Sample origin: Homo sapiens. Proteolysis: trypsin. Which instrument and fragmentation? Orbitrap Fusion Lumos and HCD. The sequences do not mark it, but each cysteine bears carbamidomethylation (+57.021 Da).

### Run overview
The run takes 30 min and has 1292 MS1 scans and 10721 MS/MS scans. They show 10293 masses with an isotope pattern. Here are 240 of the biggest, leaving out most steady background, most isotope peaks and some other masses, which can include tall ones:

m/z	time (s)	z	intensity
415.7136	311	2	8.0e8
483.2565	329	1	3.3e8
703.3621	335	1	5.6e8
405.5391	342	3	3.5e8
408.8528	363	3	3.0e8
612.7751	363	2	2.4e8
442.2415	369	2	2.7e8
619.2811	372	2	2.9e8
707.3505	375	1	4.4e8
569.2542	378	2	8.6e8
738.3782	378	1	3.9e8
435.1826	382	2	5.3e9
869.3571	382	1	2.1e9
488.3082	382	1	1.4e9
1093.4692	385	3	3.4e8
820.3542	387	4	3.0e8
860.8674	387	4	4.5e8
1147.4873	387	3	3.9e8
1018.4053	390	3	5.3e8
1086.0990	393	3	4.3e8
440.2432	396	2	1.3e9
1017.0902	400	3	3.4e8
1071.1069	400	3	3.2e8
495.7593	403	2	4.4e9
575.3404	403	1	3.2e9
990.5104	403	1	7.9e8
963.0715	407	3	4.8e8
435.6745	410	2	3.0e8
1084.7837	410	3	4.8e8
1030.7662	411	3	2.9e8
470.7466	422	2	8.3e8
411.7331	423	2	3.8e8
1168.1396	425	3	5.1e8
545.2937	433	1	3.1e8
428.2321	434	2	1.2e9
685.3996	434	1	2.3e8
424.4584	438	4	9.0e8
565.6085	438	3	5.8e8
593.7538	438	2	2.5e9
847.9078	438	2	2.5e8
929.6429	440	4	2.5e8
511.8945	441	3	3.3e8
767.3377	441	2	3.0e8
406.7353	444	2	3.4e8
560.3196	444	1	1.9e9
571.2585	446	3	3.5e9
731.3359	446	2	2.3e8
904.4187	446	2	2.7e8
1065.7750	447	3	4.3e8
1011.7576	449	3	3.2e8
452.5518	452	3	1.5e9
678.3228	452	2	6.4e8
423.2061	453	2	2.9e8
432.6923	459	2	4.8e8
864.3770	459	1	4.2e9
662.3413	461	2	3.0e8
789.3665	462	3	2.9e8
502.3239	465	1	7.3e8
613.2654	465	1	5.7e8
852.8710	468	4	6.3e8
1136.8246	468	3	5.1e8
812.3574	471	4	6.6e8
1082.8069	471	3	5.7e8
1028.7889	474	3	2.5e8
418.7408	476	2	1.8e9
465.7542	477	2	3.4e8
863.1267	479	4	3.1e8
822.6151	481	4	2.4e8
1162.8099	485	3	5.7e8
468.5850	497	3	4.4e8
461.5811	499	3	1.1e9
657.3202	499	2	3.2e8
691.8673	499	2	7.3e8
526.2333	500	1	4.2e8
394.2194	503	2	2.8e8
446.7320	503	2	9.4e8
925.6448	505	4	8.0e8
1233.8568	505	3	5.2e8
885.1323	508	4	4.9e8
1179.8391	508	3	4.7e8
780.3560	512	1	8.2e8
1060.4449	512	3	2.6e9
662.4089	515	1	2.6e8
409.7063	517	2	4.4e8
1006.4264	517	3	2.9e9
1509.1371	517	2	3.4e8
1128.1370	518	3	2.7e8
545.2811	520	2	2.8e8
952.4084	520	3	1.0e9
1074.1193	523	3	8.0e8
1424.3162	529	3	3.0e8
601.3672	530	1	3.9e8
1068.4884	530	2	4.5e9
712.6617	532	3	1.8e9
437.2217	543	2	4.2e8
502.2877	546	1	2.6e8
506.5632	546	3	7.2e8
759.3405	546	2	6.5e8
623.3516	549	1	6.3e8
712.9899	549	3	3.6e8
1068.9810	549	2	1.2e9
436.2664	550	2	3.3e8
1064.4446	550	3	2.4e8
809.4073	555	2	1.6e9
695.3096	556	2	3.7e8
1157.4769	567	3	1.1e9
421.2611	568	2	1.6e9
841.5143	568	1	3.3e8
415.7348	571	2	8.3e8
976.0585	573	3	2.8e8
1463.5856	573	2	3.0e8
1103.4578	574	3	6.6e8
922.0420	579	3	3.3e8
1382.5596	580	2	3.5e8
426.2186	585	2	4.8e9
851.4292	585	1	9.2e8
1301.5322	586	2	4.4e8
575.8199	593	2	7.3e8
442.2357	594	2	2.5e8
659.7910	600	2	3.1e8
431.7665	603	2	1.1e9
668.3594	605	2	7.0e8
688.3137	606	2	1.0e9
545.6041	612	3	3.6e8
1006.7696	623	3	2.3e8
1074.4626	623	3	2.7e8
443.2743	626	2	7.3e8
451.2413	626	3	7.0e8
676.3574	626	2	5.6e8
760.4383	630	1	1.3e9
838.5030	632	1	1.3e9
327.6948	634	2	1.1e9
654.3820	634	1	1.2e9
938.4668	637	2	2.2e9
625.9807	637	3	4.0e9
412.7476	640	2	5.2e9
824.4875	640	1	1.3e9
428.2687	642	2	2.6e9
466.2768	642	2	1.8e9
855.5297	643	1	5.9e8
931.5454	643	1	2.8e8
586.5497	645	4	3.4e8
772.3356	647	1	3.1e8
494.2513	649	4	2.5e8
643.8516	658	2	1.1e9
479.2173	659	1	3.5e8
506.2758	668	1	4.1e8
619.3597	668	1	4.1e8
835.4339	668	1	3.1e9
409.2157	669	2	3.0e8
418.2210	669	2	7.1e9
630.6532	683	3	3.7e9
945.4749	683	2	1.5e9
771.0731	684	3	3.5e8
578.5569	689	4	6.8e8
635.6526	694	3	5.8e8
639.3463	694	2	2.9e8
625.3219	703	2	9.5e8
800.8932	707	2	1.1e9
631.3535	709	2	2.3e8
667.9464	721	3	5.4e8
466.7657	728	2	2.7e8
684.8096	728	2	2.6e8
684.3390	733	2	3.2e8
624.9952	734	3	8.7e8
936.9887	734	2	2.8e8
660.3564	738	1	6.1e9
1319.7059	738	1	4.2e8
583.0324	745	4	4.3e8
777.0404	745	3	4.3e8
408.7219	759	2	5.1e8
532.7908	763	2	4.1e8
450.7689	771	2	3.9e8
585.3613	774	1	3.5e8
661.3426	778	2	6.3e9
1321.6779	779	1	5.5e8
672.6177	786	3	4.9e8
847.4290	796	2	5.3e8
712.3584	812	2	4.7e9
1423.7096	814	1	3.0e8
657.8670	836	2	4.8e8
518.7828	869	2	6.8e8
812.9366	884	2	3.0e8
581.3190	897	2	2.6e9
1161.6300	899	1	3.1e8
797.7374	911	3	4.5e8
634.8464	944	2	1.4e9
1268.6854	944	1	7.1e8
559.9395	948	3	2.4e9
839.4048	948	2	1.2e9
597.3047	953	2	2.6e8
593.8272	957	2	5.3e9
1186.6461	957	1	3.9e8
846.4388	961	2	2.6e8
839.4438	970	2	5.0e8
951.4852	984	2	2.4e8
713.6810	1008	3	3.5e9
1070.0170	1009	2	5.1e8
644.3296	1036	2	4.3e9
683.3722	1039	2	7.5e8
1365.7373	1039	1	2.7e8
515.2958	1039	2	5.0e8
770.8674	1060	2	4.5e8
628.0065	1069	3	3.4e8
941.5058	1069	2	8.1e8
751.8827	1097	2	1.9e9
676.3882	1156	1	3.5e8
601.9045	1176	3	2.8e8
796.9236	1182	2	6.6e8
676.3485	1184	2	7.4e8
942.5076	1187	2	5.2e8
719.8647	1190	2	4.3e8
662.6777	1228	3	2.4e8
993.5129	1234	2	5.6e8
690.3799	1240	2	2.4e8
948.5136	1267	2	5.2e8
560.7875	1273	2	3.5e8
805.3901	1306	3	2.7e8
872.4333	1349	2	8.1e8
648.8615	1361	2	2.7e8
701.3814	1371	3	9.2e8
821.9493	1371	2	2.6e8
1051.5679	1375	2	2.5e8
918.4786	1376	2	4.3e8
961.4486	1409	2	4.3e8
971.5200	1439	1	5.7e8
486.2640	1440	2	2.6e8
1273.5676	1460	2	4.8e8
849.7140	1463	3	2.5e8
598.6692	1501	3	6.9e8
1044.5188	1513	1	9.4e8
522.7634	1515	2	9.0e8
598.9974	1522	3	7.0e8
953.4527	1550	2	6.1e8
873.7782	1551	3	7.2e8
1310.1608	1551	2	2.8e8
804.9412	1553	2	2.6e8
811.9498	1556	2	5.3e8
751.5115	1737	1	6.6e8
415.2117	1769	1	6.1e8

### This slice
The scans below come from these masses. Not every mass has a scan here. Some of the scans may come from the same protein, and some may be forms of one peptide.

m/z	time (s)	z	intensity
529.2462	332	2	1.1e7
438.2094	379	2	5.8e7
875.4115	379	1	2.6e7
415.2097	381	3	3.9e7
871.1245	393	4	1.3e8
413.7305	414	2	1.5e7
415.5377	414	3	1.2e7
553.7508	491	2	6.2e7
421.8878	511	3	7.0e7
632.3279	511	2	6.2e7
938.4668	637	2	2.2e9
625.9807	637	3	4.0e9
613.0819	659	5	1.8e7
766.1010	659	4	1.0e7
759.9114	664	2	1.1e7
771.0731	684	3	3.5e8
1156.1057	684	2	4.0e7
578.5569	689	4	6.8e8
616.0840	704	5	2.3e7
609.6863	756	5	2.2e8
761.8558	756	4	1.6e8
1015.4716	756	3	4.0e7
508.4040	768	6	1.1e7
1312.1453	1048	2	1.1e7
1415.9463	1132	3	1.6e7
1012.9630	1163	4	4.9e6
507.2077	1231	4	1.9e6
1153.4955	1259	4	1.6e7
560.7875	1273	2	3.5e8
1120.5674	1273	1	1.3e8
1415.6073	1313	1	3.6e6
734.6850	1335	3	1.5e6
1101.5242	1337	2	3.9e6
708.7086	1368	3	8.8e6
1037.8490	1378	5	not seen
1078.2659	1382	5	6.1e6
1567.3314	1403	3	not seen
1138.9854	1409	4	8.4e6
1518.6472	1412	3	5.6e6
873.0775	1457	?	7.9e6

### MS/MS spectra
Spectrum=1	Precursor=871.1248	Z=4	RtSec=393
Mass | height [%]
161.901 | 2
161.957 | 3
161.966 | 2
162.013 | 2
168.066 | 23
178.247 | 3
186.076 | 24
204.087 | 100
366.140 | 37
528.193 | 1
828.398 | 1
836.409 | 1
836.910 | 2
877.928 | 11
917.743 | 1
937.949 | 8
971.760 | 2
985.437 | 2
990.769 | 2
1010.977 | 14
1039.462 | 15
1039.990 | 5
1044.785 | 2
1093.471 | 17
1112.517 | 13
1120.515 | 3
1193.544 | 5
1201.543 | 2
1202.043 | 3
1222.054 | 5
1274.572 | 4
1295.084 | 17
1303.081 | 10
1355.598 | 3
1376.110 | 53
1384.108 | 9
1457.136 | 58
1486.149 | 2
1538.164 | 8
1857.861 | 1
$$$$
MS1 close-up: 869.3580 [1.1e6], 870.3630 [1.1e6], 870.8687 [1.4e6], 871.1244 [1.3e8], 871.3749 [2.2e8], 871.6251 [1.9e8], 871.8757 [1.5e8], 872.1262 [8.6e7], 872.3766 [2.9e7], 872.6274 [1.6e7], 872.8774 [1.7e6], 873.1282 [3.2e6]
Ranked matches: no confident match

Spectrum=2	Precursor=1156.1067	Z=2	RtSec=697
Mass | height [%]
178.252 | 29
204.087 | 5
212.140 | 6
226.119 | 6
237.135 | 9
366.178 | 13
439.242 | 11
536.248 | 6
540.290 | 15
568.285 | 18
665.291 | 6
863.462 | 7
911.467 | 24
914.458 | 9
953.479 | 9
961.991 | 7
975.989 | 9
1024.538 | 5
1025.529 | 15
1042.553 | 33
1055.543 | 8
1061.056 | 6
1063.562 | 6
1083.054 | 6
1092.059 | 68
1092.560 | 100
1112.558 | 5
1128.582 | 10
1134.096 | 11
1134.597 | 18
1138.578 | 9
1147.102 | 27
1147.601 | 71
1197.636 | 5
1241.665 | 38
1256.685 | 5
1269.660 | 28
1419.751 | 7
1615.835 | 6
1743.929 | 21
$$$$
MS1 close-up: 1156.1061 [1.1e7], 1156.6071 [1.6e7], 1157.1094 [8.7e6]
Ranked matches:
1) GQPREPQVYTLPPSRDELTK, 0.90
From: Immunoglobulin gamma-1 heavy chain (P0DOX5) (or a close relative)
Ions assigned:
226.119: internal-QP
439.242: b4
540.290: a5
568.285: b5
863.462: y15-H2O^2
911.467: b16^2
975.989: b17^2
1024.538: y9-H2O
1025.529: y9-NH3
1042.553: y9
1063.562: y18^2
1083.054: b19^2
1147.102: precursor-H2O^2
1147.601: precursor-NH3^2
1241.665: a11
1256.685: y11
1269.660: b11
1419.751: y12
1743.929: y15

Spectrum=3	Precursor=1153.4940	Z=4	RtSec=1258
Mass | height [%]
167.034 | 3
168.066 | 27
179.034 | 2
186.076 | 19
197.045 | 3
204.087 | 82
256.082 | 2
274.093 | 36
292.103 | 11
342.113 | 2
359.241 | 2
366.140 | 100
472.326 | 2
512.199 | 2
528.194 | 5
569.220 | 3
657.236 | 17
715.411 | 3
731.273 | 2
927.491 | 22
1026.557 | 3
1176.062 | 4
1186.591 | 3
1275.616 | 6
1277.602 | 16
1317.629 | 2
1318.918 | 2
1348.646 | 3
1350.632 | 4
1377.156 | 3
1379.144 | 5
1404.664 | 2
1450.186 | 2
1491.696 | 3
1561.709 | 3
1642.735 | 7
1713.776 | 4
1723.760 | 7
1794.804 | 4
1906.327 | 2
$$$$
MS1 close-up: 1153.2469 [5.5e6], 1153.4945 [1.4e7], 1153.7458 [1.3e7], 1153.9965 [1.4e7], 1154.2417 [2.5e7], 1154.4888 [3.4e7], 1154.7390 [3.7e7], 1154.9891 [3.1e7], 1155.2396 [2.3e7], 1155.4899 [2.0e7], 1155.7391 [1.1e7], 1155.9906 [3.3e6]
Ranked matches: no reliable match

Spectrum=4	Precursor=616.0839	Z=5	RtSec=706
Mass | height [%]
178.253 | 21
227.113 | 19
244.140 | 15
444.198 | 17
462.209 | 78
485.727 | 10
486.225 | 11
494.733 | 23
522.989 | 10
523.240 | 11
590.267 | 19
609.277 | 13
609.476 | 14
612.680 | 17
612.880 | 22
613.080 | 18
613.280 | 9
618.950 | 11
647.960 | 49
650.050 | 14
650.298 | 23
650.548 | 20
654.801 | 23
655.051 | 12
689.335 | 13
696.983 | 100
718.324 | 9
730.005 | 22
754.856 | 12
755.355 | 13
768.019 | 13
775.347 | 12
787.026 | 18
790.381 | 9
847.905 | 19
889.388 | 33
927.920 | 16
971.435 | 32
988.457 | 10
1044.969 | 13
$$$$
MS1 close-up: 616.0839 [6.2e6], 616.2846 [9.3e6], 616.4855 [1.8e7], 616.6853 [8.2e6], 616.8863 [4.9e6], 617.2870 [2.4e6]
Ranked matches:
1) SRW[Dioxidation]QQGNVFSCSVMHEALHNHYTQK, 0.90
From: Immunoglobulin gamma-1 heavy chain (P0DOX5) (or a close relative)
Ions assigned:
227.113: b2-NH3
244.140: b2
444.198: b3-H2O
462.209: b3
485.727: b8-H2O^2
486.225: b8-H2O^2+i
494.733: b8^2
590.267: b4
612.680: precursor-NH3^5
612.880: precursor-NH3^5+i
613.080: precursor-NH3^5+2i
613.280: precursor-NH3^5+3i
618.950: y15^3
647.960: y16^3
689.335: y11^2
696.983: y17^3
718.324: b5
730.005: y18^3
754.856: y12^2
755.355: y12^2+i
768.019: y19^3
775.347: b6
787.026: y20^3
790.381: y6
847.905: y14^2
889.388: b7
927.920: y15^2
971.435: y16^2
988.457: b8
1044.969: y17^2

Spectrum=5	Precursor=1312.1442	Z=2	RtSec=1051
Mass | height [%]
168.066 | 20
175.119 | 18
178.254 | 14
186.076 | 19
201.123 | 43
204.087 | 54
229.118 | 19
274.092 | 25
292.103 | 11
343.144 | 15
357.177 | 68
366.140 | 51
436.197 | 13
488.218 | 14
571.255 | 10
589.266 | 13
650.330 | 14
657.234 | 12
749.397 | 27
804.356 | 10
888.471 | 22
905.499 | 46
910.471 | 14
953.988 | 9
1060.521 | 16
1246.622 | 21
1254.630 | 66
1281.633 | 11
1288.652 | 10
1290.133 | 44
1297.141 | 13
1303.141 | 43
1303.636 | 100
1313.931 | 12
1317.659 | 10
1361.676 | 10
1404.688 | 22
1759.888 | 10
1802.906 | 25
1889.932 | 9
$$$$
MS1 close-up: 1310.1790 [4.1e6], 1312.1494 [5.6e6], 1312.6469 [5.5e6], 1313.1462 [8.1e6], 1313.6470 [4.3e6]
Ranked matches:
1) DIQMTQSPSTLSASVGDRVTITCR, 0.99
From: Immunoglobulin kappa light chain (P0DOX7) (or a close relative)
Ions assigned:
175.119: y1
201.123: a2
229.118: b2
357.177: b3
436.197: y3
488.218: b4
571.255: b5-H2O
589.266: b5
650.330: y5
749.397: y6
804.356: b7
888.471: y7-NH3
905.499: y7
910.471: y17^2
953.988: y18^2
1060.521: y9-NH3
1246.622: y11-NH3
1254.630: y23^2
1303.141: precursor-H2O^2
1303.636: precursor-NH3^2
1317.659: y12-NH3
1404.688: y13-NH3
1802.906: y17-NH3
1889.932: y18-NH3

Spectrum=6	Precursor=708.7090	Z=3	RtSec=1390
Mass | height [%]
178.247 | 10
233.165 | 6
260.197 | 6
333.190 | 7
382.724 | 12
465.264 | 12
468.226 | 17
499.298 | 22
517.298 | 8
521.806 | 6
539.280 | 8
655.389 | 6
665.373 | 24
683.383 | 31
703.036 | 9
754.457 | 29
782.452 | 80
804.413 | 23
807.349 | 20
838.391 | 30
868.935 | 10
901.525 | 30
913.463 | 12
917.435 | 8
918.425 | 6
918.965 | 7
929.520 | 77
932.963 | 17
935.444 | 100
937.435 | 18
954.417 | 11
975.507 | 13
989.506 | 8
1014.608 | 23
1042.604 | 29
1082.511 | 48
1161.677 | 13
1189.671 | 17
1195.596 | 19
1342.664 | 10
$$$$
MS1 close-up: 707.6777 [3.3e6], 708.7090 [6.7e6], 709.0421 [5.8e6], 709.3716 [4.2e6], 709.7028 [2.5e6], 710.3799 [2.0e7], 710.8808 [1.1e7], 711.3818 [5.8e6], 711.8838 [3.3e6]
Ranked matches:
1) RTVAAPSVFIFPPSDEQLK with a sodium ion in place of a proton (+21.982 Da) (unlocalised), 0.90
From: Immunoglobulin kappa constant (IGKC, P01834)
Ions assigned:
260.197: y2
333.190: b7-H2O^2
382.724: b8-H2O^2
465.264: b9^2
468.226: y8^2
499.298: b5
517.298: y4
521.806: b10^2
655.389: a7
665.373: b7-H2O
683.383: b7
703.036: precursor-NH3^3
754.457: a8
782.452: b8
804.413: b15^2
838.391: y7
868.935: b16^2
901.525: a9
917.435: y8-H2O
918.425: y8-NH3
929.520: b9
932.963: b17^2
935.444: y8
975.507: y18-H2O^2
989.506: b18^2
1014.608: a10
1042.604: b10
1082.511: y9
1161.677: a11
1189.671: b11
1195.596: y10
1342.664: y11

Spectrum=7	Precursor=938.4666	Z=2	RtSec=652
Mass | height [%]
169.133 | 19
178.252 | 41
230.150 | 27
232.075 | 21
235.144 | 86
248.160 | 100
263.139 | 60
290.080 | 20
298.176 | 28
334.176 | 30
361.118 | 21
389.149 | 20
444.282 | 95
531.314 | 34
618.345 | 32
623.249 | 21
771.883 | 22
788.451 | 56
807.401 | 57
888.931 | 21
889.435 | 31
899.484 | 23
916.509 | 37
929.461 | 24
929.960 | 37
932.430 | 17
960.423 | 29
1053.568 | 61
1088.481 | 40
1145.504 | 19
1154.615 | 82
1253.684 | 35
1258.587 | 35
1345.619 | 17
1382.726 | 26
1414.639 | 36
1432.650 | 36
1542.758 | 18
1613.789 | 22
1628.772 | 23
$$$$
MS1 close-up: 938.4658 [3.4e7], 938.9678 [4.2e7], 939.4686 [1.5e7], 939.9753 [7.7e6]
Ranked matches:
1) VYACEVTHQGLSSPVTK, 0.99
From: Immunoglobulin kappa light chain (P0DOX7) (or a close relative)
Ions assigned:
230.150: y2-H2O
232.075: internal-AC
235.144: a2
248.160: y2
263.139: b2
290.080: internal-CE
298.176: internal-PVT
334.176: b3
361.118: internal-ACE
389.149: internal-CEV
444.282: y4
531.314: y5
618.345: y6
623.249: b5
771.883: y14^2
788.451: y8
807.401: y15^2
888.931: y16^2
889.435: y16^2+i
899.484: y9-NH3
916.509: y9
929.461: precursor-H2O^2
929.960: precursor-NH3^2
932.430: a8
960.423: b8
1053.568: y10
1088.481: b9
1145.504: b10
1154.615: y11
1253.684: y12
1258.587: b11
1345.619: b12
1382.726: y13
1414.639: b13-H2O
1432.650: b13
1542.758: y14
1613.789: y15
1628.772: b15

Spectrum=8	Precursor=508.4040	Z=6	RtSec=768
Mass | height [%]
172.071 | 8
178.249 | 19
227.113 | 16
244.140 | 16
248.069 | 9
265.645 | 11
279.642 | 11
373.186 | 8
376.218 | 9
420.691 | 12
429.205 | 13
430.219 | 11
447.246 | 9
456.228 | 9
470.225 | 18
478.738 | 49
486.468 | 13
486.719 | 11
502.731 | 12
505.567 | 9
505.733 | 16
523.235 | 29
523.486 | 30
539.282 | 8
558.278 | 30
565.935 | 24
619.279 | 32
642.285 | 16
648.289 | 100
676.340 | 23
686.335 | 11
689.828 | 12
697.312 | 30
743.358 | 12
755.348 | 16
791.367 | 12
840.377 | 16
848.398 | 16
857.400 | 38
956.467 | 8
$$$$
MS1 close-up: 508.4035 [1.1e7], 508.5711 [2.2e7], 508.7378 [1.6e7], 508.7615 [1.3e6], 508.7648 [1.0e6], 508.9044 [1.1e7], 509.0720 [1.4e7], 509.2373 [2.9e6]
Ranked matches:
1) SRWQQGNVFSCSVMHEALHN[Deamidated]HYTQK, 0.98
From: Immunoglobulin gamma-1 heavy chain (P0DOX5) (or a close relative)
Ions assigned:
172.071: internal-GN
227.113: b2-NH3
244.140: b2
248.069: internal-SC
279.642: b4^2
376.218: y3
420.691: b7-NH3^2
429.205: b7^2
430.219: b3
470.225: b8-NH3^2
478.738: b8^2
505.567: precursor-NH3^6
505.733: precursor-NH3^6+i
539.282: y4
558.278: b4
565.935: y14^3
619.279: y15^3
648.289: y16^3
676.340: y5
686.335: b5
689.828: y11^2
697.312: y17^3
743.358: b6
755.348: y12^2
791.367: y6
840.377: b7-NH3
848.398: y14^2
857.400: b7
956.467: b8

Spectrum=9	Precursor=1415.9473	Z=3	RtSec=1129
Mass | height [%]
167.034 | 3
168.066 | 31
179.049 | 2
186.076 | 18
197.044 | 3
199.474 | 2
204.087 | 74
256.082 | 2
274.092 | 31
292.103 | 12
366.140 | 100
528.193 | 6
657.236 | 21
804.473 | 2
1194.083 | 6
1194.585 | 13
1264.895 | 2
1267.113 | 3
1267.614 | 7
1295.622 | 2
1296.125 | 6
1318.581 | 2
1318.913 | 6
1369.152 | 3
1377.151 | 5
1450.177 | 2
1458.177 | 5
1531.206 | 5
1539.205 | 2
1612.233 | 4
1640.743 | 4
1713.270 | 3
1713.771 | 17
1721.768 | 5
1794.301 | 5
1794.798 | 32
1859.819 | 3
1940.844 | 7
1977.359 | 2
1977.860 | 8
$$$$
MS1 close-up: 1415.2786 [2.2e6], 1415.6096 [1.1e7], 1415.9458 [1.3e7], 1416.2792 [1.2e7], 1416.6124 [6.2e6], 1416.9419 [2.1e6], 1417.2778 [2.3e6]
Ranked matches: none found

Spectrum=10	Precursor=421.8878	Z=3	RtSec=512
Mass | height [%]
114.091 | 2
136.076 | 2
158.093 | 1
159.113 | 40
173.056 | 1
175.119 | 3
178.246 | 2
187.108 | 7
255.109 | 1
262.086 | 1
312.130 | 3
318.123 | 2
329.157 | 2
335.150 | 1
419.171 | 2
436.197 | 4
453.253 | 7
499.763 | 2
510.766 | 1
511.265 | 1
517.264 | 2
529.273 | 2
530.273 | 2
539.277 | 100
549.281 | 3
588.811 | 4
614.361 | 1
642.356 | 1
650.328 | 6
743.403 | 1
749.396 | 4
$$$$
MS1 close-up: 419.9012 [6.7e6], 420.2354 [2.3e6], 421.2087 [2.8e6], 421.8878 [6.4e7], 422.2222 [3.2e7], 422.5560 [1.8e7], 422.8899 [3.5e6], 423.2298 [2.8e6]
Compared with scan 5, this peptide measures about 1359.63 Da lighter. Recurring here: scan 5's y1, y3, y5 and y6.
Ranked matches:
1) SVGDRVTITCR, 0.99
From: Immunoglobulin kappa light chain (P0DOX7) (or a close relative)
Ions assigned:
158.093: y1-NH3
159.113: a2
173.056: internal-GD
175.119: y1
187.108: b2
262.086: internal-TC
318.123: y2-NH3
329.157: internal-GDR
335.150: y2
419.171: y3-NH3
436.197: y3
453.253: y7^2
510.766: y8^2
511.265: y8^2+i
530.273: y9-H2O^2
539.277: y9^2
549.281: y4
588.811: y10^2
650.328: y5
749.396: y6

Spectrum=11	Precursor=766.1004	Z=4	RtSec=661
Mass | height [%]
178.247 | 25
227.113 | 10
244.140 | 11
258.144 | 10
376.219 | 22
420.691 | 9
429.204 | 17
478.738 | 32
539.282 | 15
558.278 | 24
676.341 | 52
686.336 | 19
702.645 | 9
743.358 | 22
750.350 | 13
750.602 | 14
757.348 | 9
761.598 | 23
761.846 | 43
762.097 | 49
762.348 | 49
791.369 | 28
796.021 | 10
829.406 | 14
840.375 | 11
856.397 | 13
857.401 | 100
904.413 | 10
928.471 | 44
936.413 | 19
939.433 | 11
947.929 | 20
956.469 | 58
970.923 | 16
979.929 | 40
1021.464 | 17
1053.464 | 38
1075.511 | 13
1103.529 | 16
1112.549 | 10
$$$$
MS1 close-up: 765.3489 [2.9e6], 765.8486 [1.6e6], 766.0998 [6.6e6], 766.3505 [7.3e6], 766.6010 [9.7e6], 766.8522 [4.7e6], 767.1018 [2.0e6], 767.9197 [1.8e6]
Relative to scan 8, the neutral mass is about 15.99 Da heavier. Shared peaks include scan 8's b7, b7^2, b8, b8^2, y3, y4, y5 and y6. Moved by the same mass, divided by the ion's charge: that scan's y14^2 to 856.397, y17^3 to 702.645.
Ranked matches:
1) SRWQQGNVFSCSVM[Oxidation]HEALHN[Deamidated]HYTQK, 0.95
From: Immunoglobulin gamma-1 heavy chain (P0DOX5) (or a close relative)
Ions assigned:
227.113: b2-NH3
244.140: b2
258.144: y2-NH3
376.219: y3
420.691: b7-NH3^2
429.204: b7^2
478.738: b8^2
539.282: y4
558.278: b4
676.341: y5
686.336: b5
702.645: y17^3
743.358: b6
761.598: precursor-H2O^4
761.846: precursor-NH3^4
762.097: precursor-NH3^4+i
762.348: precursor-NH3^4+2i
791.369: y6
796.021: b20^3
829.406: a7
840.375: b7-NH3
856.397: y14^2
857.401: b7
904.413: y15-CH4SO^2
928.471: a8
936.413: y15^2
947.929: y16-CH4SO^2
956.469: b8
970.923: y16-H2O^2
979.929: y16^2
1021.464: y17-CH4SO^2
1053.464: y17^2
1103.529: b9
1112.549: y9

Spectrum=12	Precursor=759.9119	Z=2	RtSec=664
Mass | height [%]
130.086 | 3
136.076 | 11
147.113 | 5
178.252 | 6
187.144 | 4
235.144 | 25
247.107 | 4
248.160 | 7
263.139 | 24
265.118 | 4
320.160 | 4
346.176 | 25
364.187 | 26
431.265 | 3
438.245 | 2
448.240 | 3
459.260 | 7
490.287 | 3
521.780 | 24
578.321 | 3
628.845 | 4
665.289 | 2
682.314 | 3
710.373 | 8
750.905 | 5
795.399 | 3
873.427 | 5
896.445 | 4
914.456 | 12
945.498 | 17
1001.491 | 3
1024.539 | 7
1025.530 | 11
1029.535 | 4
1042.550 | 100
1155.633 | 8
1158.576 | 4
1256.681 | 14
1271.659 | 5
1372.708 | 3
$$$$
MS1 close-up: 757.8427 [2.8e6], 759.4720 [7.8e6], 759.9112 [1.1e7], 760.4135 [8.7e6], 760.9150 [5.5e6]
Ranked matches:
1) VYTLPPSRDELTK, 0.99
From: Immunoglobulin gamma-1 heavy chain (P0DOX5) (or a close relative)
Ions assigned:
130.086: y1-NH3
136.076: immonium Y
147.113: y1
235.144: a2
247.107: internal-YT-H2O
248.160: y2
263.139: b2
265.118: internal-YT
346.176: b3-H2O
364.187: b3
438.245: internal-PPSR
459.260: b4-H2O
490.287: y4
521.780: y9^2
578.321: y10^2
628.845: y11^2
682.314: internal-PPSRDE
710.373: y12^2
750.905: precursor-H2O^2
945.498: y8
1024.539: y9-H2O
1025.530: y9-NH3
1029.535: b9
1042.550: y9
1155.633: y10
1158.576: b10
1256.681: y11
1271.659: b11
1372.708: b12

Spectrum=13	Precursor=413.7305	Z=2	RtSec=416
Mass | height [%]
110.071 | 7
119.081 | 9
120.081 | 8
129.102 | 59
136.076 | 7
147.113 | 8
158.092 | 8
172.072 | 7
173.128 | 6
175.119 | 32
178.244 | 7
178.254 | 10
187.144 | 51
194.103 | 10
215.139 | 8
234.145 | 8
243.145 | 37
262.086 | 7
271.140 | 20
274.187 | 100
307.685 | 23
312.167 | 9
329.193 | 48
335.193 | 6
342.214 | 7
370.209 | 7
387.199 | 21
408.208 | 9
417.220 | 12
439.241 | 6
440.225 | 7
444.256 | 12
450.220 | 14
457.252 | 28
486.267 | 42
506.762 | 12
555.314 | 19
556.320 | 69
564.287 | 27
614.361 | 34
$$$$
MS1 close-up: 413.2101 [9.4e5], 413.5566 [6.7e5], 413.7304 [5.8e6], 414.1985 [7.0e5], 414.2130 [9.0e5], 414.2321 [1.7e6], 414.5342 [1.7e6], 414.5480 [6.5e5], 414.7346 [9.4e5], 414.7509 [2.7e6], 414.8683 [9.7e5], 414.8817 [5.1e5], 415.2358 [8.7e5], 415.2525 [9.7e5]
Ranked matches:
1) GGGVVQPGR, 0.99
From: Immunoglobulin gamma-1 heavy chain (P0DOX5) (or a close relative)
Ions assigned:
158.092: y1-NH3
172.072: b3
175.119: y1
243.145: a4
271.140: b4
312.167: y3-NH3
329.193: y3
342.214: a5
370.209: b5
439.241: y4-H2O
440.225: y4-NH3
457.252: y4
556.320: y5

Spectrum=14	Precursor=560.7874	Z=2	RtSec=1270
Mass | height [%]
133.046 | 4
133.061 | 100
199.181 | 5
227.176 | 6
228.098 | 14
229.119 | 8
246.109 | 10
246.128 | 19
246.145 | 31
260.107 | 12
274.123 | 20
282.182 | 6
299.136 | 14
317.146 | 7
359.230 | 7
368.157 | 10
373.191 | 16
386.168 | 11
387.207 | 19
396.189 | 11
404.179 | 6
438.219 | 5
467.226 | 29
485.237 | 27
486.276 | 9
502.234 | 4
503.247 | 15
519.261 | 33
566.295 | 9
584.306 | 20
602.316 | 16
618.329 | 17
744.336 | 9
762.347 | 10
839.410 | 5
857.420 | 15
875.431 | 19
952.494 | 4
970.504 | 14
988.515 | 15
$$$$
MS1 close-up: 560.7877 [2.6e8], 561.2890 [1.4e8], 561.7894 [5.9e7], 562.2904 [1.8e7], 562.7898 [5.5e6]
Ranked matches:
1) SGTASVVCLLN, 0.99
From: Immunoglobulin kappa light chain (P0DOX7) (or a close relative)
Ions assigned:
133.061: y1
199.181: internal-LL-CO
227.176: internal-LL
228.098: b3-H2O
229.119: y2-NH3
246.109: b3
246.128: internal-CL-CO
246.145: y2
260.107: internal-VC
274.123: internal-CL
299.136: b4-H2O
317.146: b4
359.230: y3
373.191: internal-VCL
386.168: b5-H2O
387.207: internal-CLL
404.179: b5
485.237: b6-H2O
486.276: internal-VCLL
502.234: y4-NH3
503.247: b6
519.261: y4
584.306: b7-H2O
602.316: b7
618.329: y5
744.336: b8-H2O
762.347: b8
857.420: b9-H2O
875.431: b9
970.504: b10-H2O
988.515: b10

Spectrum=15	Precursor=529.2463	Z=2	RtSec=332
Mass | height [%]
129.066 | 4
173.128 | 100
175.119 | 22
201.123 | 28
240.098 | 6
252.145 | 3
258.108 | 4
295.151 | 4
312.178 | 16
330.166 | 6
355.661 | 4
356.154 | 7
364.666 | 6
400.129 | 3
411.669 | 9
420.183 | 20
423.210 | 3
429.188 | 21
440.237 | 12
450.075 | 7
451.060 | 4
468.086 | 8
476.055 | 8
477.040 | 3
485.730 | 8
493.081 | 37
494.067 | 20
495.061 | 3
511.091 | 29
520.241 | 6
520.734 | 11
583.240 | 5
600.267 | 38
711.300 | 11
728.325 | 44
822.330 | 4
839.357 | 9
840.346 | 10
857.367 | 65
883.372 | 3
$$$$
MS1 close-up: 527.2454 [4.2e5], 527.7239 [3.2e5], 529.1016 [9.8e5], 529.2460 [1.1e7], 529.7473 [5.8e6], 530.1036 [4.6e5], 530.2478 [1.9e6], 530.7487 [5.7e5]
Ranked matches:
1) SLEQCQHR, 0.99
From: CD5 antigen-like (CD5L, O43866)
Ions assigned:
173.128: a2
175.119: y1
201.123: b2
240.098: internal-EQ-H2O
258.108: internal-EQ
295.151: y2-NH3
312.178: y2
330.166: b3
356.154: y5-NH3^2
364.666: y5^2
420.183: y6-H2O^2
423.210: y3-NH3
429.188: y6^2
440.237: y3
485.730: y7^2
520.241: precursor-H2O^2
520.734: precursor-NH3^2
583.240: y4-NH3
600.267: y4
711.300: y5-NH3
728.325: y5
839.357: y6-H2O
840.346: y6-NH3
857.367: y6
883.372: b7

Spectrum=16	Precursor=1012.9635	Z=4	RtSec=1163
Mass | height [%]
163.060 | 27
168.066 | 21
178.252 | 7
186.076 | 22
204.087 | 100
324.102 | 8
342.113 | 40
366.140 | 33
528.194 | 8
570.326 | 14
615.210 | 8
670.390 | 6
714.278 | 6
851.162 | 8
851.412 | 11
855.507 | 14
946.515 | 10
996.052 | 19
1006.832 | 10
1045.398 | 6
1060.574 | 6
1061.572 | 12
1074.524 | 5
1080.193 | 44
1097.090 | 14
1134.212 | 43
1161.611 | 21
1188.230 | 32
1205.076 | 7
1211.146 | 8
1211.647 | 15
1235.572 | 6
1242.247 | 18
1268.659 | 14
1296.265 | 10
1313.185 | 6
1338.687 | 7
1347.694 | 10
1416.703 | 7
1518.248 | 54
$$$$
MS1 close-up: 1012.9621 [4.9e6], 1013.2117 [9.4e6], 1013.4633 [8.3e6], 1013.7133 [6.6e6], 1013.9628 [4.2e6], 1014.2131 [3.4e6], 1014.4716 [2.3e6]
Ranked matches:
1) TIDRLAGKPTHVN[Glycan:HexNAc2Hex5]VSVVMAEVDGTCY, 0.90
From: Isoform 1 of Immunoglobulin heavy constant alpha 1 (IGHA1, P01876-1)
Ions assigned:
168.066: HexNAc-2H2O
186.076: HexNAc-H2O
204.087: HexNAc
324.102: y2-H2O
342.113: y2
366.140: HexHexNAc
528.194: Hex2HexNAc
615.210: y5
670.390: b6
714.278: y6
855.507: b8
1045.398: y9
1080.193: Y2^3
1134.212: Y3^3
1188.230: Y4^3
1242.247: Y5^3
1416.703: Y0^2
1518.248: Y1^2

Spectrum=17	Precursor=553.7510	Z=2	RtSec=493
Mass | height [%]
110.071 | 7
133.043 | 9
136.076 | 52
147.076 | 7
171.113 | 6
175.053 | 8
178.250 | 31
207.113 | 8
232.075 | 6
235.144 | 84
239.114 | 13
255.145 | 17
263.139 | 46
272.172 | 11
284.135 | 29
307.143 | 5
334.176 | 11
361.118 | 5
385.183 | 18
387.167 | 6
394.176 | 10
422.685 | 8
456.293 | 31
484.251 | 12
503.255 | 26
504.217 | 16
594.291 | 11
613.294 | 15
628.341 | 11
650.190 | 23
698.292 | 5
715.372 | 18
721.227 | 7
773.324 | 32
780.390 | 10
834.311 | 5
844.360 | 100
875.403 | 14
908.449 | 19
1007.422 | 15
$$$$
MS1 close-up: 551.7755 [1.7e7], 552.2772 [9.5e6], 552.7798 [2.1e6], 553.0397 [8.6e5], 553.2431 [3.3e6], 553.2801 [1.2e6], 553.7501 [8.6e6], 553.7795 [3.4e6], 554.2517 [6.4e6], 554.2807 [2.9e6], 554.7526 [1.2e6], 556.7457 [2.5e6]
Relative to scan 7, the neutral mass is about 769.43 Da lighter. Recurring here: scan 7's b2 and b3. Shifted by that mass: scan 7's y9 to 147.076 (y1 here), y10 to 284.135 (y2 here), y11 to 385.183 (y3 here), y12 to 484.251 (y4 here), y13 to 613.294 (y5 here).
Ranked matches:
1) VYACEVTHQ, 0.99
From: Immunoglobulin kappa light chain (P0DOX7) (or a close relative)
Ions assigned:
110.071: immonium H
133.043: immonium C(cam)
136.076: immonium Y
147.076: y1
232.075: internal-AC
235.144: a2
239.114: internal-TH
263.139: b2
284.135: y2
334.176: b3
361.118: internal-ACE
385.183: y3
387.167: y6^2
422.685: y7^2
484.251: y4
504.217: y8^2
613.294: y5
773.324: y6
844.360: y7
1007.422: y8

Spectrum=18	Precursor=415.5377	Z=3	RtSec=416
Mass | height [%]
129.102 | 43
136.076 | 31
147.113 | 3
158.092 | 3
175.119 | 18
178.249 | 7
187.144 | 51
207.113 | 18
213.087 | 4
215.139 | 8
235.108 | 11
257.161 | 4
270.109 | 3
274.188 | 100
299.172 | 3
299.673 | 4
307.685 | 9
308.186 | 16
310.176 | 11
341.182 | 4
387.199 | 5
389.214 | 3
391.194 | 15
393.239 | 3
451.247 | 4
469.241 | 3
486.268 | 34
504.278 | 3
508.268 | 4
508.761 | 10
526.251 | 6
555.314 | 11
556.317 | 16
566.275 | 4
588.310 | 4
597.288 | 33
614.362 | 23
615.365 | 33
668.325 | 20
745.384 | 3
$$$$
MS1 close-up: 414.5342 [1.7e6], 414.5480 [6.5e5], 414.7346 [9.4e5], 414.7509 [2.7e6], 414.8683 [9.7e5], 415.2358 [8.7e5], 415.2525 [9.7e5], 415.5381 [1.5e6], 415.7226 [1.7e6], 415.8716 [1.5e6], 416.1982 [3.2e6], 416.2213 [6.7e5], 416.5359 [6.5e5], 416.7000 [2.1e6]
Ranked matches:
1) NNN[Deamidated]RPSGISER, 0.40
2) N[Deamidated]NNRPSGISER, 0.30
3) NN[Deamidated]NRPSGISER, 0.20
Same sequence; the site is what is uncertain.
From: Immunoglobulin lambda variable 10-54 (IGLV10-54, A0A075B6I4)
Ions assigned under the best match:
158.092: y1-NH3
175.119: y1
391.194: y3
451.247: y8^2
486.268: y4-H2O
504.278: y4
508.761: y9^2
745.384: y7

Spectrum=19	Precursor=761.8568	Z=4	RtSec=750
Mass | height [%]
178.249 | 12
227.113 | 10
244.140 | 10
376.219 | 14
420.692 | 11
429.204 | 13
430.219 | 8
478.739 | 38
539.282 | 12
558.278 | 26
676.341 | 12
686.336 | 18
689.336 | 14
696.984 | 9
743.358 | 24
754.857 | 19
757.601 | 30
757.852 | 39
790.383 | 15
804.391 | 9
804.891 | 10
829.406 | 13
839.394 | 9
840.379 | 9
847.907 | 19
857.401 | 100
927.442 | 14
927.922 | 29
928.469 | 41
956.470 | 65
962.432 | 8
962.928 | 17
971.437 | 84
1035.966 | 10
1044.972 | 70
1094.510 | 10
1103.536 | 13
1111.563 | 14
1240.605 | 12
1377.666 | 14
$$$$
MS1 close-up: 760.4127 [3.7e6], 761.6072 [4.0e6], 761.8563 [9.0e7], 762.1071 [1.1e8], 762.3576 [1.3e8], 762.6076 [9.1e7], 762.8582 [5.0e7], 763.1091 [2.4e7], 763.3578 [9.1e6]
Relative to scan 8, the neutral mass is about 0.98 Da lighter. Shared peaks include that scan's b6, b7, b7^2, b8, b8^2, y3, y4 and y5. Moved by the same mass, divided by the ion's charge: that scan's y6 to 790.383, y11^2 to 689.336, y12^2 to 754.857, y14^2 to 847.907, y17^3 to 696.984.
Ranked matches:
1) SRWQQGNVFSCSVMHEALHNHYTQK, 0.99
From: Immunoglobulin gamma-1 heavy chain (P0DOX5) (or a close relative)
Ions assigned:
227.113: b2-NH3
244.140: b2
376.219: y3
420.692: b7-NH3^2
429.204: b7^2
430.219: b3
478.739: b8^2
539.282: y4
558.278: b4
676.341: y5
686.336: b5
689.336: y11^2
696.984: y17^3
743.358: b6
754.857: y12^2
757.601: precursor-NH3^4
757.852: precursor-NH3^4+i
790.383: y6
804.391: y13^2
804.891: y13^2+i
829.406: a7
839.394: b7-H2O
840.379: b7-NH3
847.907: y14^2
857.401: b7
927.442: y7
927.922: y15^2
928.469: a8
956.470: b8
962.432: y16-H2O^2
962.928: y16-NH3^2
971.437: y16^2
1035.966: y17-H2O^2
1044.972: y17^2
1094.510: y18^2
1103.536: b9
1111.563: y9
1240.605: y10
1377.666: y11

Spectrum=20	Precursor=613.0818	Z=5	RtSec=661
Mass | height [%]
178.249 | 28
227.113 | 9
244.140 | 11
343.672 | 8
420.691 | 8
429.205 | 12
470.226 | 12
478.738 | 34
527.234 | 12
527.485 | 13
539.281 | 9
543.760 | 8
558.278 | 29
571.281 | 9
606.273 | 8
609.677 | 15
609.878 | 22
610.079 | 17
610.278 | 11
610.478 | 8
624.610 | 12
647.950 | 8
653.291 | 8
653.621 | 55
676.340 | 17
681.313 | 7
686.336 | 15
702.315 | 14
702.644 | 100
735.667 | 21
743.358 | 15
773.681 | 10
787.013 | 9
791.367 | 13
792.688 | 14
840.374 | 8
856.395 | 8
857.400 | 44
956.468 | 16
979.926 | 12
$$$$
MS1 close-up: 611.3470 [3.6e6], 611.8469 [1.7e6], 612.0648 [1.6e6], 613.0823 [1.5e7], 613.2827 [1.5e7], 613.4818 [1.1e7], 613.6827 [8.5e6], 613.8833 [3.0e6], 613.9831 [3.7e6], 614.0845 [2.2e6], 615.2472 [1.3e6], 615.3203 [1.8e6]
The same neutral mass as scan 11, at another charge and at about the same time. The peaks in common include scan 11's b8, b8^2, y4, y5, y6, y14^2, y16^2 and y17^3.
Ranked matches:
1) SRWQQGNVFSCSVM[Oxidation]HEALHN[Deamidated]HYTQK, 0.95
From: Immunoglobulin gamma-1 heavy chain (P0DOX5) (or a close relative)
Ions assigned:
227.113: b2-NH3
244.140: b2
343.672: b5^2
420.691: b7-NH3^2
429.205: b7^2
470.226: b8-NH3^2
478.738: b8^2
539.281: y4
543.760: b9-NH3^2
558.278: b4
609.677: precursor-NH3^5
609.878: precursor-NH3^5+i
610.079: precursor-NH3^5+2i
610.278: precursor-NH3^5+3i
624.610: y15^3
653.621: y16^3
676.340: y5
681.313: y11-NH3^2
686.336: b5
702.644: y17^3
735.667: y18^3
743.358: b6
773.681: y19^3
791.367: y6
792.688: y20^3
840.374: b7-NH3
856.395: y14^2
857.400: b7
956.468: b8
979.926: y16^2

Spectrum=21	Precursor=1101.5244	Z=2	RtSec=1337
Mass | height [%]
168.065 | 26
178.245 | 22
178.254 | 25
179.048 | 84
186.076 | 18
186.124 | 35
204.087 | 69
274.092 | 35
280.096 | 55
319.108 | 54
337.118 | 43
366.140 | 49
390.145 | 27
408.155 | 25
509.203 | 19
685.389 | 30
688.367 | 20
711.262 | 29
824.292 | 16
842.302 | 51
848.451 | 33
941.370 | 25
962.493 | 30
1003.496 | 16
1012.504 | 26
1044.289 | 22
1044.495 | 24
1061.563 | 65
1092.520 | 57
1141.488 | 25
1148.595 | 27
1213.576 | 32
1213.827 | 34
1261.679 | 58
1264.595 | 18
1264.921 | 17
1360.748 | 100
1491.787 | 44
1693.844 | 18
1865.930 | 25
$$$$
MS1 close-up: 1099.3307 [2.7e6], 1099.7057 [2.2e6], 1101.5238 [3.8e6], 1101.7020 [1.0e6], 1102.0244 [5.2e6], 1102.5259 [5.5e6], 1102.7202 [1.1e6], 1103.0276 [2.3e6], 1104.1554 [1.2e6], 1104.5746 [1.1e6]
Ranked matches:
1) STGKPTLYNVSLVMSDTAGTC, 0.99
From: Immunoglobulin mu heavy chain (P0DOX6)
Ions assigned:
179.048: y1
186.124: internal-GK
280.096: y2
319.108: y3-H2O
337.118: y3
390.145: y4-H2O
408.155: y4
509.203: y5
685.389: b7
688.367: internal-PTLYNV
711.262: y7
824.292: y8-H2O
842.302: y8
848.451: b8
941.370: y9
962.493: b9
1003.496: b20-H2O^2
1012.504: b20^2
1061.563: b10
1092.520: precursor-H2O^2
1141.488: y11
1148.595: b11
1261.679: b12
1360.748: b13
1491.787: b14
1693.844: b16
1865.930: b18

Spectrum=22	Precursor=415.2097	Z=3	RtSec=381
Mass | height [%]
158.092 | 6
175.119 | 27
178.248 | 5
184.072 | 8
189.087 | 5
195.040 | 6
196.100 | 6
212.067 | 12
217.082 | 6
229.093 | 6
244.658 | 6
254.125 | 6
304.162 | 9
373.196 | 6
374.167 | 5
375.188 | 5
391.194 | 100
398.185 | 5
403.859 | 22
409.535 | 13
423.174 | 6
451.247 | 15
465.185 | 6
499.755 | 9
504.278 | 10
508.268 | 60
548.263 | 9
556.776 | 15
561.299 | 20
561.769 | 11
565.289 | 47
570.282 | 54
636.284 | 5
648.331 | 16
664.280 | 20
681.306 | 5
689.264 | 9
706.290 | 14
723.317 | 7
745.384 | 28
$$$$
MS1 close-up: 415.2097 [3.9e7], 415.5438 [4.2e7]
Ranked matches:
1) NNNRPSGISER, 0.99
From: Immunoglobulin lambda variable 10-54 (IGLV10-54, A0A075B6I4)
Ions assigned:
158.092: y1-NH3
175.119: y1
189.087: internal-SE-CO
196.100: y3^2
212.067: b2-NH3
217.082: internal-SE
229.093: b2
304.162: y2
373.196: y7^2
374.167: y3-NH3
391.194: y3
409.535: precursor-NH3^3
451.247: y8^2
499.755: y9-NH3^2
504.278: y4
508.268: y9^2
556.776: y10-NH3^2
561.299: y5
565.289: y10^2
648.331: y6
723.317: b7-NH3
745.384: y7

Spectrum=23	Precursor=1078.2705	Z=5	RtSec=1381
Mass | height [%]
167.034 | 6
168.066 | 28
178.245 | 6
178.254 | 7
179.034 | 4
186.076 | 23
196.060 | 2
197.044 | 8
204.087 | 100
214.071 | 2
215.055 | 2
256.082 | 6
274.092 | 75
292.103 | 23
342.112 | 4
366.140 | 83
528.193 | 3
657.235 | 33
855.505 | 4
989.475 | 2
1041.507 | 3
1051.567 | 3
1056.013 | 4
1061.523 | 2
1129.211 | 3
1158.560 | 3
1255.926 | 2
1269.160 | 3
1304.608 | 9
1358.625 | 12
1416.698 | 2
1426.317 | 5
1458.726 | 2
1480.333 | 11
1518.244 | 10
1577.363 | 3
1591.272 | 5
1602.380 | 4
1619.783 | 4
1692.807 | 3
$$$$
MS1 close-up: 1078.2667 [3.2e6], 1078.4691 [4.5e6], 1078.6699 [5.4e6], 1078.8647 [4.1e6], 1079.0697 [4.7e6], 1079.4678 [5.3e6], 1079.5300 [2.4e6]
Ranked matches: none found

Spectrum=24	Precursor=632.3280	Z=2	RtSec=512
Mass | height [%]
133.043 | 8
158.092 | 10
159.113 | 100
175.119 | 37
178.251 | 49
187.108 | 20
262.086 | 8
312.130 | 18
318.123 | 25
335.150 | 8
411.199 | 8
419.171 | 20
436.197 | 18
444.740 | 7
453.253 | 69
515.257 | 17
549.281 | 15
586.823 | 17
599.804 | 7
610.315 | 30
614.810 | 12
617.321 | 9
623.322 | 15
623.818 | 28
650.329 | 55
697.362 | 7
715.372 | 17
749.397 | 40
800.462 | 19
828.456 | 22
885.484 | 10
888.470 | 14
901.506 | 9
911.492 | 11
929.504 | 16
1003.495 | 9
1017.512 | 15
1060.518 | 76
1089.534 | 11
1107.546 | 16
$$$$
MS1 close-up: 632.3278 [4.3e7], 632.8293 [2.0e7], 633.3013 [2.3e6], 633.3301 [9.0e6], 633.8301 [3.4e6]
Same neutral mass as scan 10, in a different charge state and at about the same time. Recurring here: that scan's b2, y1, y2, y3, y4, y5, y6 and y7^2.
Ranked matches:
1) SVGDRVTITCR, 0.99
From: Immunoglobulin kappa light chain (P0DOX7) (or a close relative)
Ions assigned:
133.043: immonium C(cam)
158.092: y1-NH3
159.113: a2
175.119: y1
187.108: b2
262.086: internal-TC
318.123: y2-NH3
335.150: y2
419.171: y3-NH3
436.197: y3
444.740: y7-NH3^2
453.253: y7^2
515.257: b5
549.281: y4
623.322: precursor-H2O^2
623.818: precursor-NH3^2
650.329: y5
697.362: b7-H2O
715.372: b7
749.397: y6
800.462: a8
828.456: b8
888.470: y7-NH3
901.506: a9
911.492: b9-H2O
929.504: b9
1003.495: y8-NH3
1060.518: y9-NH3
1089.534: b10

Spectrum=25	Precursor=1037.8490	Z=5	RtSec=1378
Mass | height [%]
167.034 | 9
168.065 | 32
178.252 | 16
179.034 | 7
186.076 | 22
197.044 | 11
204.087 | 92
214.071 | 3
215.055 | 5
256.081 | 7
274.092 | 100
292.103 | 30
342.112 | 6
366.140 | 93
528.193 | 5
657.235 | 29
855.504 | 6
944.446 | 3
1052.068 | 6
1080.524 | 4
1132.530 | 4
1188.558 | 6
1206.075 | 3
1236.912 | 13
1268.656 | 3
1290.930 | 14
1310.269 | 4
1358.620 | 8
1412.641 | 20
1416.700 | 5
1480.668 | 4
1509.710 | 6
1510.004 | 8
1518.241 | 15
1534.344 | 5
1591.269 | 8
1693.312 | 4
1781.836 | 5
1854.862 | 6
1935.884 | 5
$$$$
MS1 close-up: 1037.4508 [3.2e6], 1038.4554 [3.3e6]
Ranked matches: not identified

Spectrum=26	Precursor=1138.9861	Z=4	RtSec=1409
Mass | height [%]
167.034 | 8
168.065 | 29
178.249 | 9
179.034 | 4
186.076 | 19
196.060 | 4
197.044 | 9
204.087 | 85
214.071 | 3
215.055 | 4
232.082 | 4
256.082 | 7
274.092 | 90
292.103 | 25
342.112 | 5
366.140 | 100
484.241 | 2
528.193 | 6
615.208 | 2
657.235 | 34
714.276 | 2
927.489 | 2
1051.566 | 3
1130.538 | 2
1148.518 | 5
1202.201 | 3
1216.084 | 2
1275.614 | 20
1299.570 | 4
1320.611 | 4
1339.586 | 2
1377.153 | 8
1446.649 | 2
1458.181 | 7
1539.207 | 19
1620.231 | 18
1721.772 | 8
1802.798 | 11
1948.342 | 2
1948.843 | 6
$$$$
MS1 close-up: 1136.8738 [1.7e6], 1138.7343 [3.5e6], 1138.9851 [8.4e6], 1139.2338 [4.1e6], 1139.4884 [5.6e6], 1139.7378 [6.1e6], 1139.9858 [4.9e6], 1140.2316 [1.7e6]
Ranked matches: unidentified

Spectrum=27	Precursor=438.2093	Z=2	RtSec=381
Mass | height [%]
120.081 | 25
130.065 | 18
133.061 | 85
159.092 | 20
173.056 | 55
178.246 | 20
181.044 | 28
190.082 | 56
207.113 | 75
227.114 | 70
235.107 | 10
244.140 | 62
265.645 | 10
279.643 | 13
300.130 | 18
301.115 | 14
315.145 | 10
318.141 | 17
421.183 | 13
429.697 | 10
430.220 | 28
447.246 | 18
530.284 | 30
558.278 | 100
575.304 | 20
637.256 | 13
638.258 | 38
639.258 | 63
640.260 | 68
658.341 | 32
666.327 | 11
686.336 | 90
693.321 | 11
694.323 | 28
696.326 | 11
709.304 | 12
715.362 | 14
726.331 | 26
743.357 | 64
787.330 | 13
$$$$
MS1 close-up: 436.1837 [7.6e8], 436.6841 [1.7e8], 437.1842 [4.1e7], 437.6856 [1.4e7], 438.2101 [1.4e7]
Relative to scan 19, this peptide measures about 2168.99 Da lighter. Recurring here: scan 19's b2, b3, b4, b5 and b6.
Ranked matches:
1) SRWQQGN, 0.98
From: Immunoglobulin gamma-1 heavy chain (P0DOX5) (or a close relative)
Ions assigned:
133.061: y1
159.092: immonium W
173.056: y2-NH3
190.082: y2
227.114: b2-NH3
244.140: b2
279.643: b4^2
300.130: y3-H2O
301.115: y3-NH3
315.145: internal-WQ
318.141: y3
429.697: precursor-NH3^2
430.220: b3
530.284: a4
558.278: b4
658.341: a5
686.336: b5
715.362: a6
726.331: b6-NH3
743.357: b6

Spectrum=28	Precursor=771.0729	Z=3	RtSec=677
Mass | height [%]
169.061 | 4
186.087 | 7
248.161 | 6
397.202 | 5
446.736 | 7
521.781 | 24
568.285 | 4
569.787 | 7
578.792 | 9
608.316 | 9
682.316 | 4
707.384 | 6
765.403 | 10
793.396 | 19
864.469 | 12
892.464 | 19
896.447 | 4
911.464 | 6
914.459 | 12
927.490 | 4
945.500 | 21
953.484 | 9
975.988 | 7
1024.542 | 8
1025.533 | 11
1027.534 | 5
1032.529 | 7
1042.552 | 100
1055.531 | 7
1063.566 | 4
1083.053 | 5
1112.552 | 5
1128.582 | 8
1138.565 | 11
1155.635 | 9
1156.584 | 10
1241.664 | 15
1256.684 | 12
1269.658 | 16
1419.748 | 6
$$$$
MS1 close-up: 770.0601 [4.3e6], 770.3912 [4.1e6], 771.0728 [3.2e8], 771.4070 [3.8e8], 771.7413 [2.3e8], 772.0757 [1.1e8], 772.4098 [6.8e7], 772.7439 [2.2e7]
Same neutral mass as scan 2, at another charge and at about the same time. Recurring here: that scan's b11, b16^2, b17^2, b19^2, y9, y11, y12 and y18^2.
Ranked matches:
1) GQPREPQVYTLPPSRDELTK, 0.99
From: Immunoglobulin gamma-1 heavy chain (P0DOX5) (or a close relative)
Ions assigned:
169.061: b2-NH3
186.087: b2
248.161: y2
397.202: b7^2
446.736: b8^2
521.781: y9^2
568.285: b5
569.787: b10-H2O^2
578.792: b10^2
608.316: internal-PREPQ
682.316: internal-PPSRDE
707.384: internal-PREPQV
765.403: precursor-NH3^3
793.396: b7
864.469: a8
892.464: b8
911.464: b16^2
927.490: y8-H2O
945.500: y8
975.988: b17^2
1024.542: y9-H2O
1025.533: y9-NH3
1027.534: a9
1032.529: b18^2
1042.552: y9
1055.531: b9
1063.566: y18^2
1083.053: b19^2
1128.582: a10
1138.565: b10-H2O
1155.635: y10
1156.584: b10
1241.664: a11
1256.684: y11
1269.658: b11
1419.748: y12

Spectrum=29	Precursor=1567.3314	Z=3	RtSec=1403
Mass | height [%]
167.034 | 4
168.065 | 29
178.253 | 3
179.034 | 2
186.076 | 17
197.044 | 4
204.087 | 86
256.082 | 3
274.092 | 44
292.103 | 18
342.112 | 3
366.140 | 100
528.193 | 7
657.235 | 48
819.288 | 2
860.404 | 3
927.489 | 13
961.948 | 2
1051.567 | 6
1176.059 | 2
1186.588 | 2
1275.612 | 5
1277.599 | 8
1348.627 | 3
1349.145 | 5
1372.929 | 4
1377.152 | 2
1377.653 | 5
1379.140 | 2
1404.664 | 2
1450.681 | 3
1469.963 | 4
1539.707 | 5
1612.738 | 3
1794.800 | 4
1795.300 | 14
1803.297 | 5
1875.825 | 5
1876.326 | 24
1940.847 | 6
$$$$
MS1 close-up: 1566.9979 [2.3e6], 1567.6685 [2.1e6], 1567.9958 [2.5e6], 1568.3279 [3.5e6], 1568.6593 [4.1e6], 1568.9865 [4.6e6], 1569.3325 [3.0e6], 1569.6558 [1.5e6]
Ranked matches: not identified

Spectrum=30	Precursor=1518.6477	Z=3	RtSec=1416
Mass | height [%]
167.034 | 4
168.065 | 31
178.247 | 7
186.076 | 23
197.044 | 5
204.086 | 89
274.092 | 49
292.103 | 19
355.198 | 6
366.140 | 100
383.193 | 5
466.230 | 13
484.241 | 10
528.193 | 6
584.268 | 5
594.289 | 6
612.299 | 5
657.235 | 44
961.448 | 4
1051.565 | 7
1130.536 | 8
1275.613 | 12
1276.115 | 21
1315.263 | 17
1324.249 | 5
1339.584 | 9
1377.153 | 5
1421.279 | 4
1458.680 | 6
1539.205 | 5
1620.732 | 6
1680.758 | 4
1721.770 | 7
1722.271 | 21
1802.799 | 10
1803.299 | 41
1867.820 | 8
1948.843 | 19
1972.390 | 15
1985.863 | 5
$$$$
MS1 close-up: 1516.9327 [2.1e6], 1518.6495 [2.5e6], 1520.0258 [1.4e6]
Ranked matches: not identified

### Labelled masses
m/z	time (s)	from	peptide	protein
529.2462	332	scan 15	SLEQCQHR	CD5L
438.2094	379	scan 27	SRWQQGN	Immunoglobulin gamma-1 heavy chain (P0DOX5) (or a close relative)
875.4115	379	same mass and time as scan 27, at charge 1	SRWQQGN	Immunoglobulin gamma-1 heavy chain (P0DOX5) (or a close relative)
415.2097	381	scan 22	NNNRPSGISER	IGLV10-54
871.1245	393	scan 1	unknown	-
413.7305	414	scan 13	GGGVVQPGR	Immunoglobulin gamma-1 heavy chain (P0DOX5) (or a close relative)
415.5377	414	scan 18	NNN[Deamidated]RPSGISER (site uncertain)	IGLV10-54
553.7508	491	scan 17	VYACEVTHQ	Immunoglobulin kappa light chain (P0DOX7) (or a close relative)
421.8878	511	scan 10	SVGDRVTITCR	Immunoglobulin kappa light chain (P0DOX7) (or a close relative)
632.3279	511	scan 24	SVGDRVTITCR	Immunoglobulin kappa light chain (P0DOX7) (or a close relative)
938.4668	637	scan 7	VYACEVTHQGLSSPVTK	Immunoglobulin kappa light chain (P0DOX7) (or a close relative)
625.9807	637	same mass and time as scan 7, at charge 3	VYACEVTHQGLSSPVTK	Immunoglobulin kappa light chain (P0DOX7) (or a close relative)
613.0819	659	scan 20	SRWQQGNVFSCSVM[Oxidation]HEALHN[Deamidated]HYTQK	Immunoglobulin gamma-1 heavy chain (P0DOX5) (or a close relative)
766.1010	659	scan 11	SRWQQGNVFSCSVM[Oxidation]HEALHN[Deamidated]HYTQK	Immunoglobulin gamma-1 heavy chain (P0DOX5) (or a close relative)
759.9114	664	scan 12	VYTLPPSRDELTK	Immunoglobulin gamma-1 heavy chain (P0DOX5) (or a close relative)
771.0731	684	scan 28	GQPREPQVYTLPPSRDELTK	Immunoglobulin gamma-1 heavy chain (P0DOX5) (or a close relative)
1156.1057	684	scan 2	GQPREPQVYTLPPSRDELTK	Immunoglobulin gamma-1 heavy chain (P0DOX5) (or a close relative)
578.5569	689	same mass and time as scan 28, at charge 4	GQPREPQVYTLPPSRDELTK	Immunoglobulin gamma-1 heavy chain (P0DOX5) (or a close relative)
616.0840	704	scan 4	SRW[Dioxidation]QQGNVFSCSVMHEALHNHYTQK	Immunoglobulin gamma-1 heavy chain (P0DOX5) (or a close relative)
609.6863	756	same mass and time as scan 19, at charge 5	SRWQQGNVFSCSVMHEALHNHYTQK	Immunoglobulin gamma-1 heavy chain (P0DOX5) (or a close relative)
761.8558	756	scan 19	SRWQQGNVFSCSVMHEALHNHYTQK	Immunoglobulin gamma-1 heavy chain (P0DOX5) (or a close relative)
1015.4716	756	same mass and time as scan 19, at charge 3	SRWQQGNVFSCSVMHEALHNHYTQK	Immunoglobulin gamma-1 heavy chain (P0DOX5) (or a close relative)
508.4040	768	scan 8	SRWQQGNVFSCSVMHEALHN[Deamidated]HYTQK	Immunoglobulin gamma-1 heavy chain (P0DOX5) (or a close relative)
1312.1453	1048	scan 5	DIQMTQSPSTLSASVGDRVTITCR	Immunoglobulin kappa light chain (P0DOX7) (or a close relative)
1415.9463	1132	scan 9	unknown	-
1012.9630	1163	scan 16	TIDRLAGKPTHVN[Glycan:HexNAc2Hex5]VSVVMAEVDGTCY	IGHA1
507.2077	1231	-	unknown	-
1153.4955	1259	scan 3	unknown	-
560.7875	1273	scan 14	SGTASVVCLLN	Immunoglobulin kappa light chain (P0DOX7) (or a close relative)
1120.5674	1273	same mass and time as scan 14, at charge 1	SGTASVVCLLN	Immunoglobulin kappa light chain (P0DOX7) (or a close relative)
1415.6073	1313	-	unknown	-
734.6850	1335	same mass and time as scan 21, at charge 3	STGKPTLYNVSLVMSDTAGTC	Immunoglobulin mu heavy chain (P0DOX6)
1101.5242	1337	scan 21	STGKPTLYNVSLVMSDTAGTC	Immunoglobulin mu heavy chain (P0DOX6)
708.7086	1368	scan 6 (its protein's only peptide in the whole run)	RTVAAPSVFIFPPSDEQLK plus a sodium ion in place of a proton (+21.982 Da), site not determined	IGKC (rests on one peptide)
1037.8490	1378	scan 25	unknown	-
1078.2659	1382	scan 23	unknown	-
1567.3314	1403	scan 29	unknown	-
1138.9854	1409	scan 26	unknown	-
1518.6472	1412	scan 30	unknown	-
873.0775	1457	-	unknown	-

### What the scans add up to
- Scans 2, 4, 8, 11, 12, 13, 19, 20, 27 and 28: 5 peptides of Immunoglobulin gamma-1 heavy chain (P0DOX5). These scans cover residues 8-16, 343-362 and 417-441 of its 449 residues. Each could also come from a close relative.
- Scans 5, 7, 10, 14, 17 and 24: 5 peptides of Immunoglobulin kappa light chain (P0DOX7). These scans cover residues 1-24, 127-137 and 191-207 of its 214 residues. Each could also come from a close relative.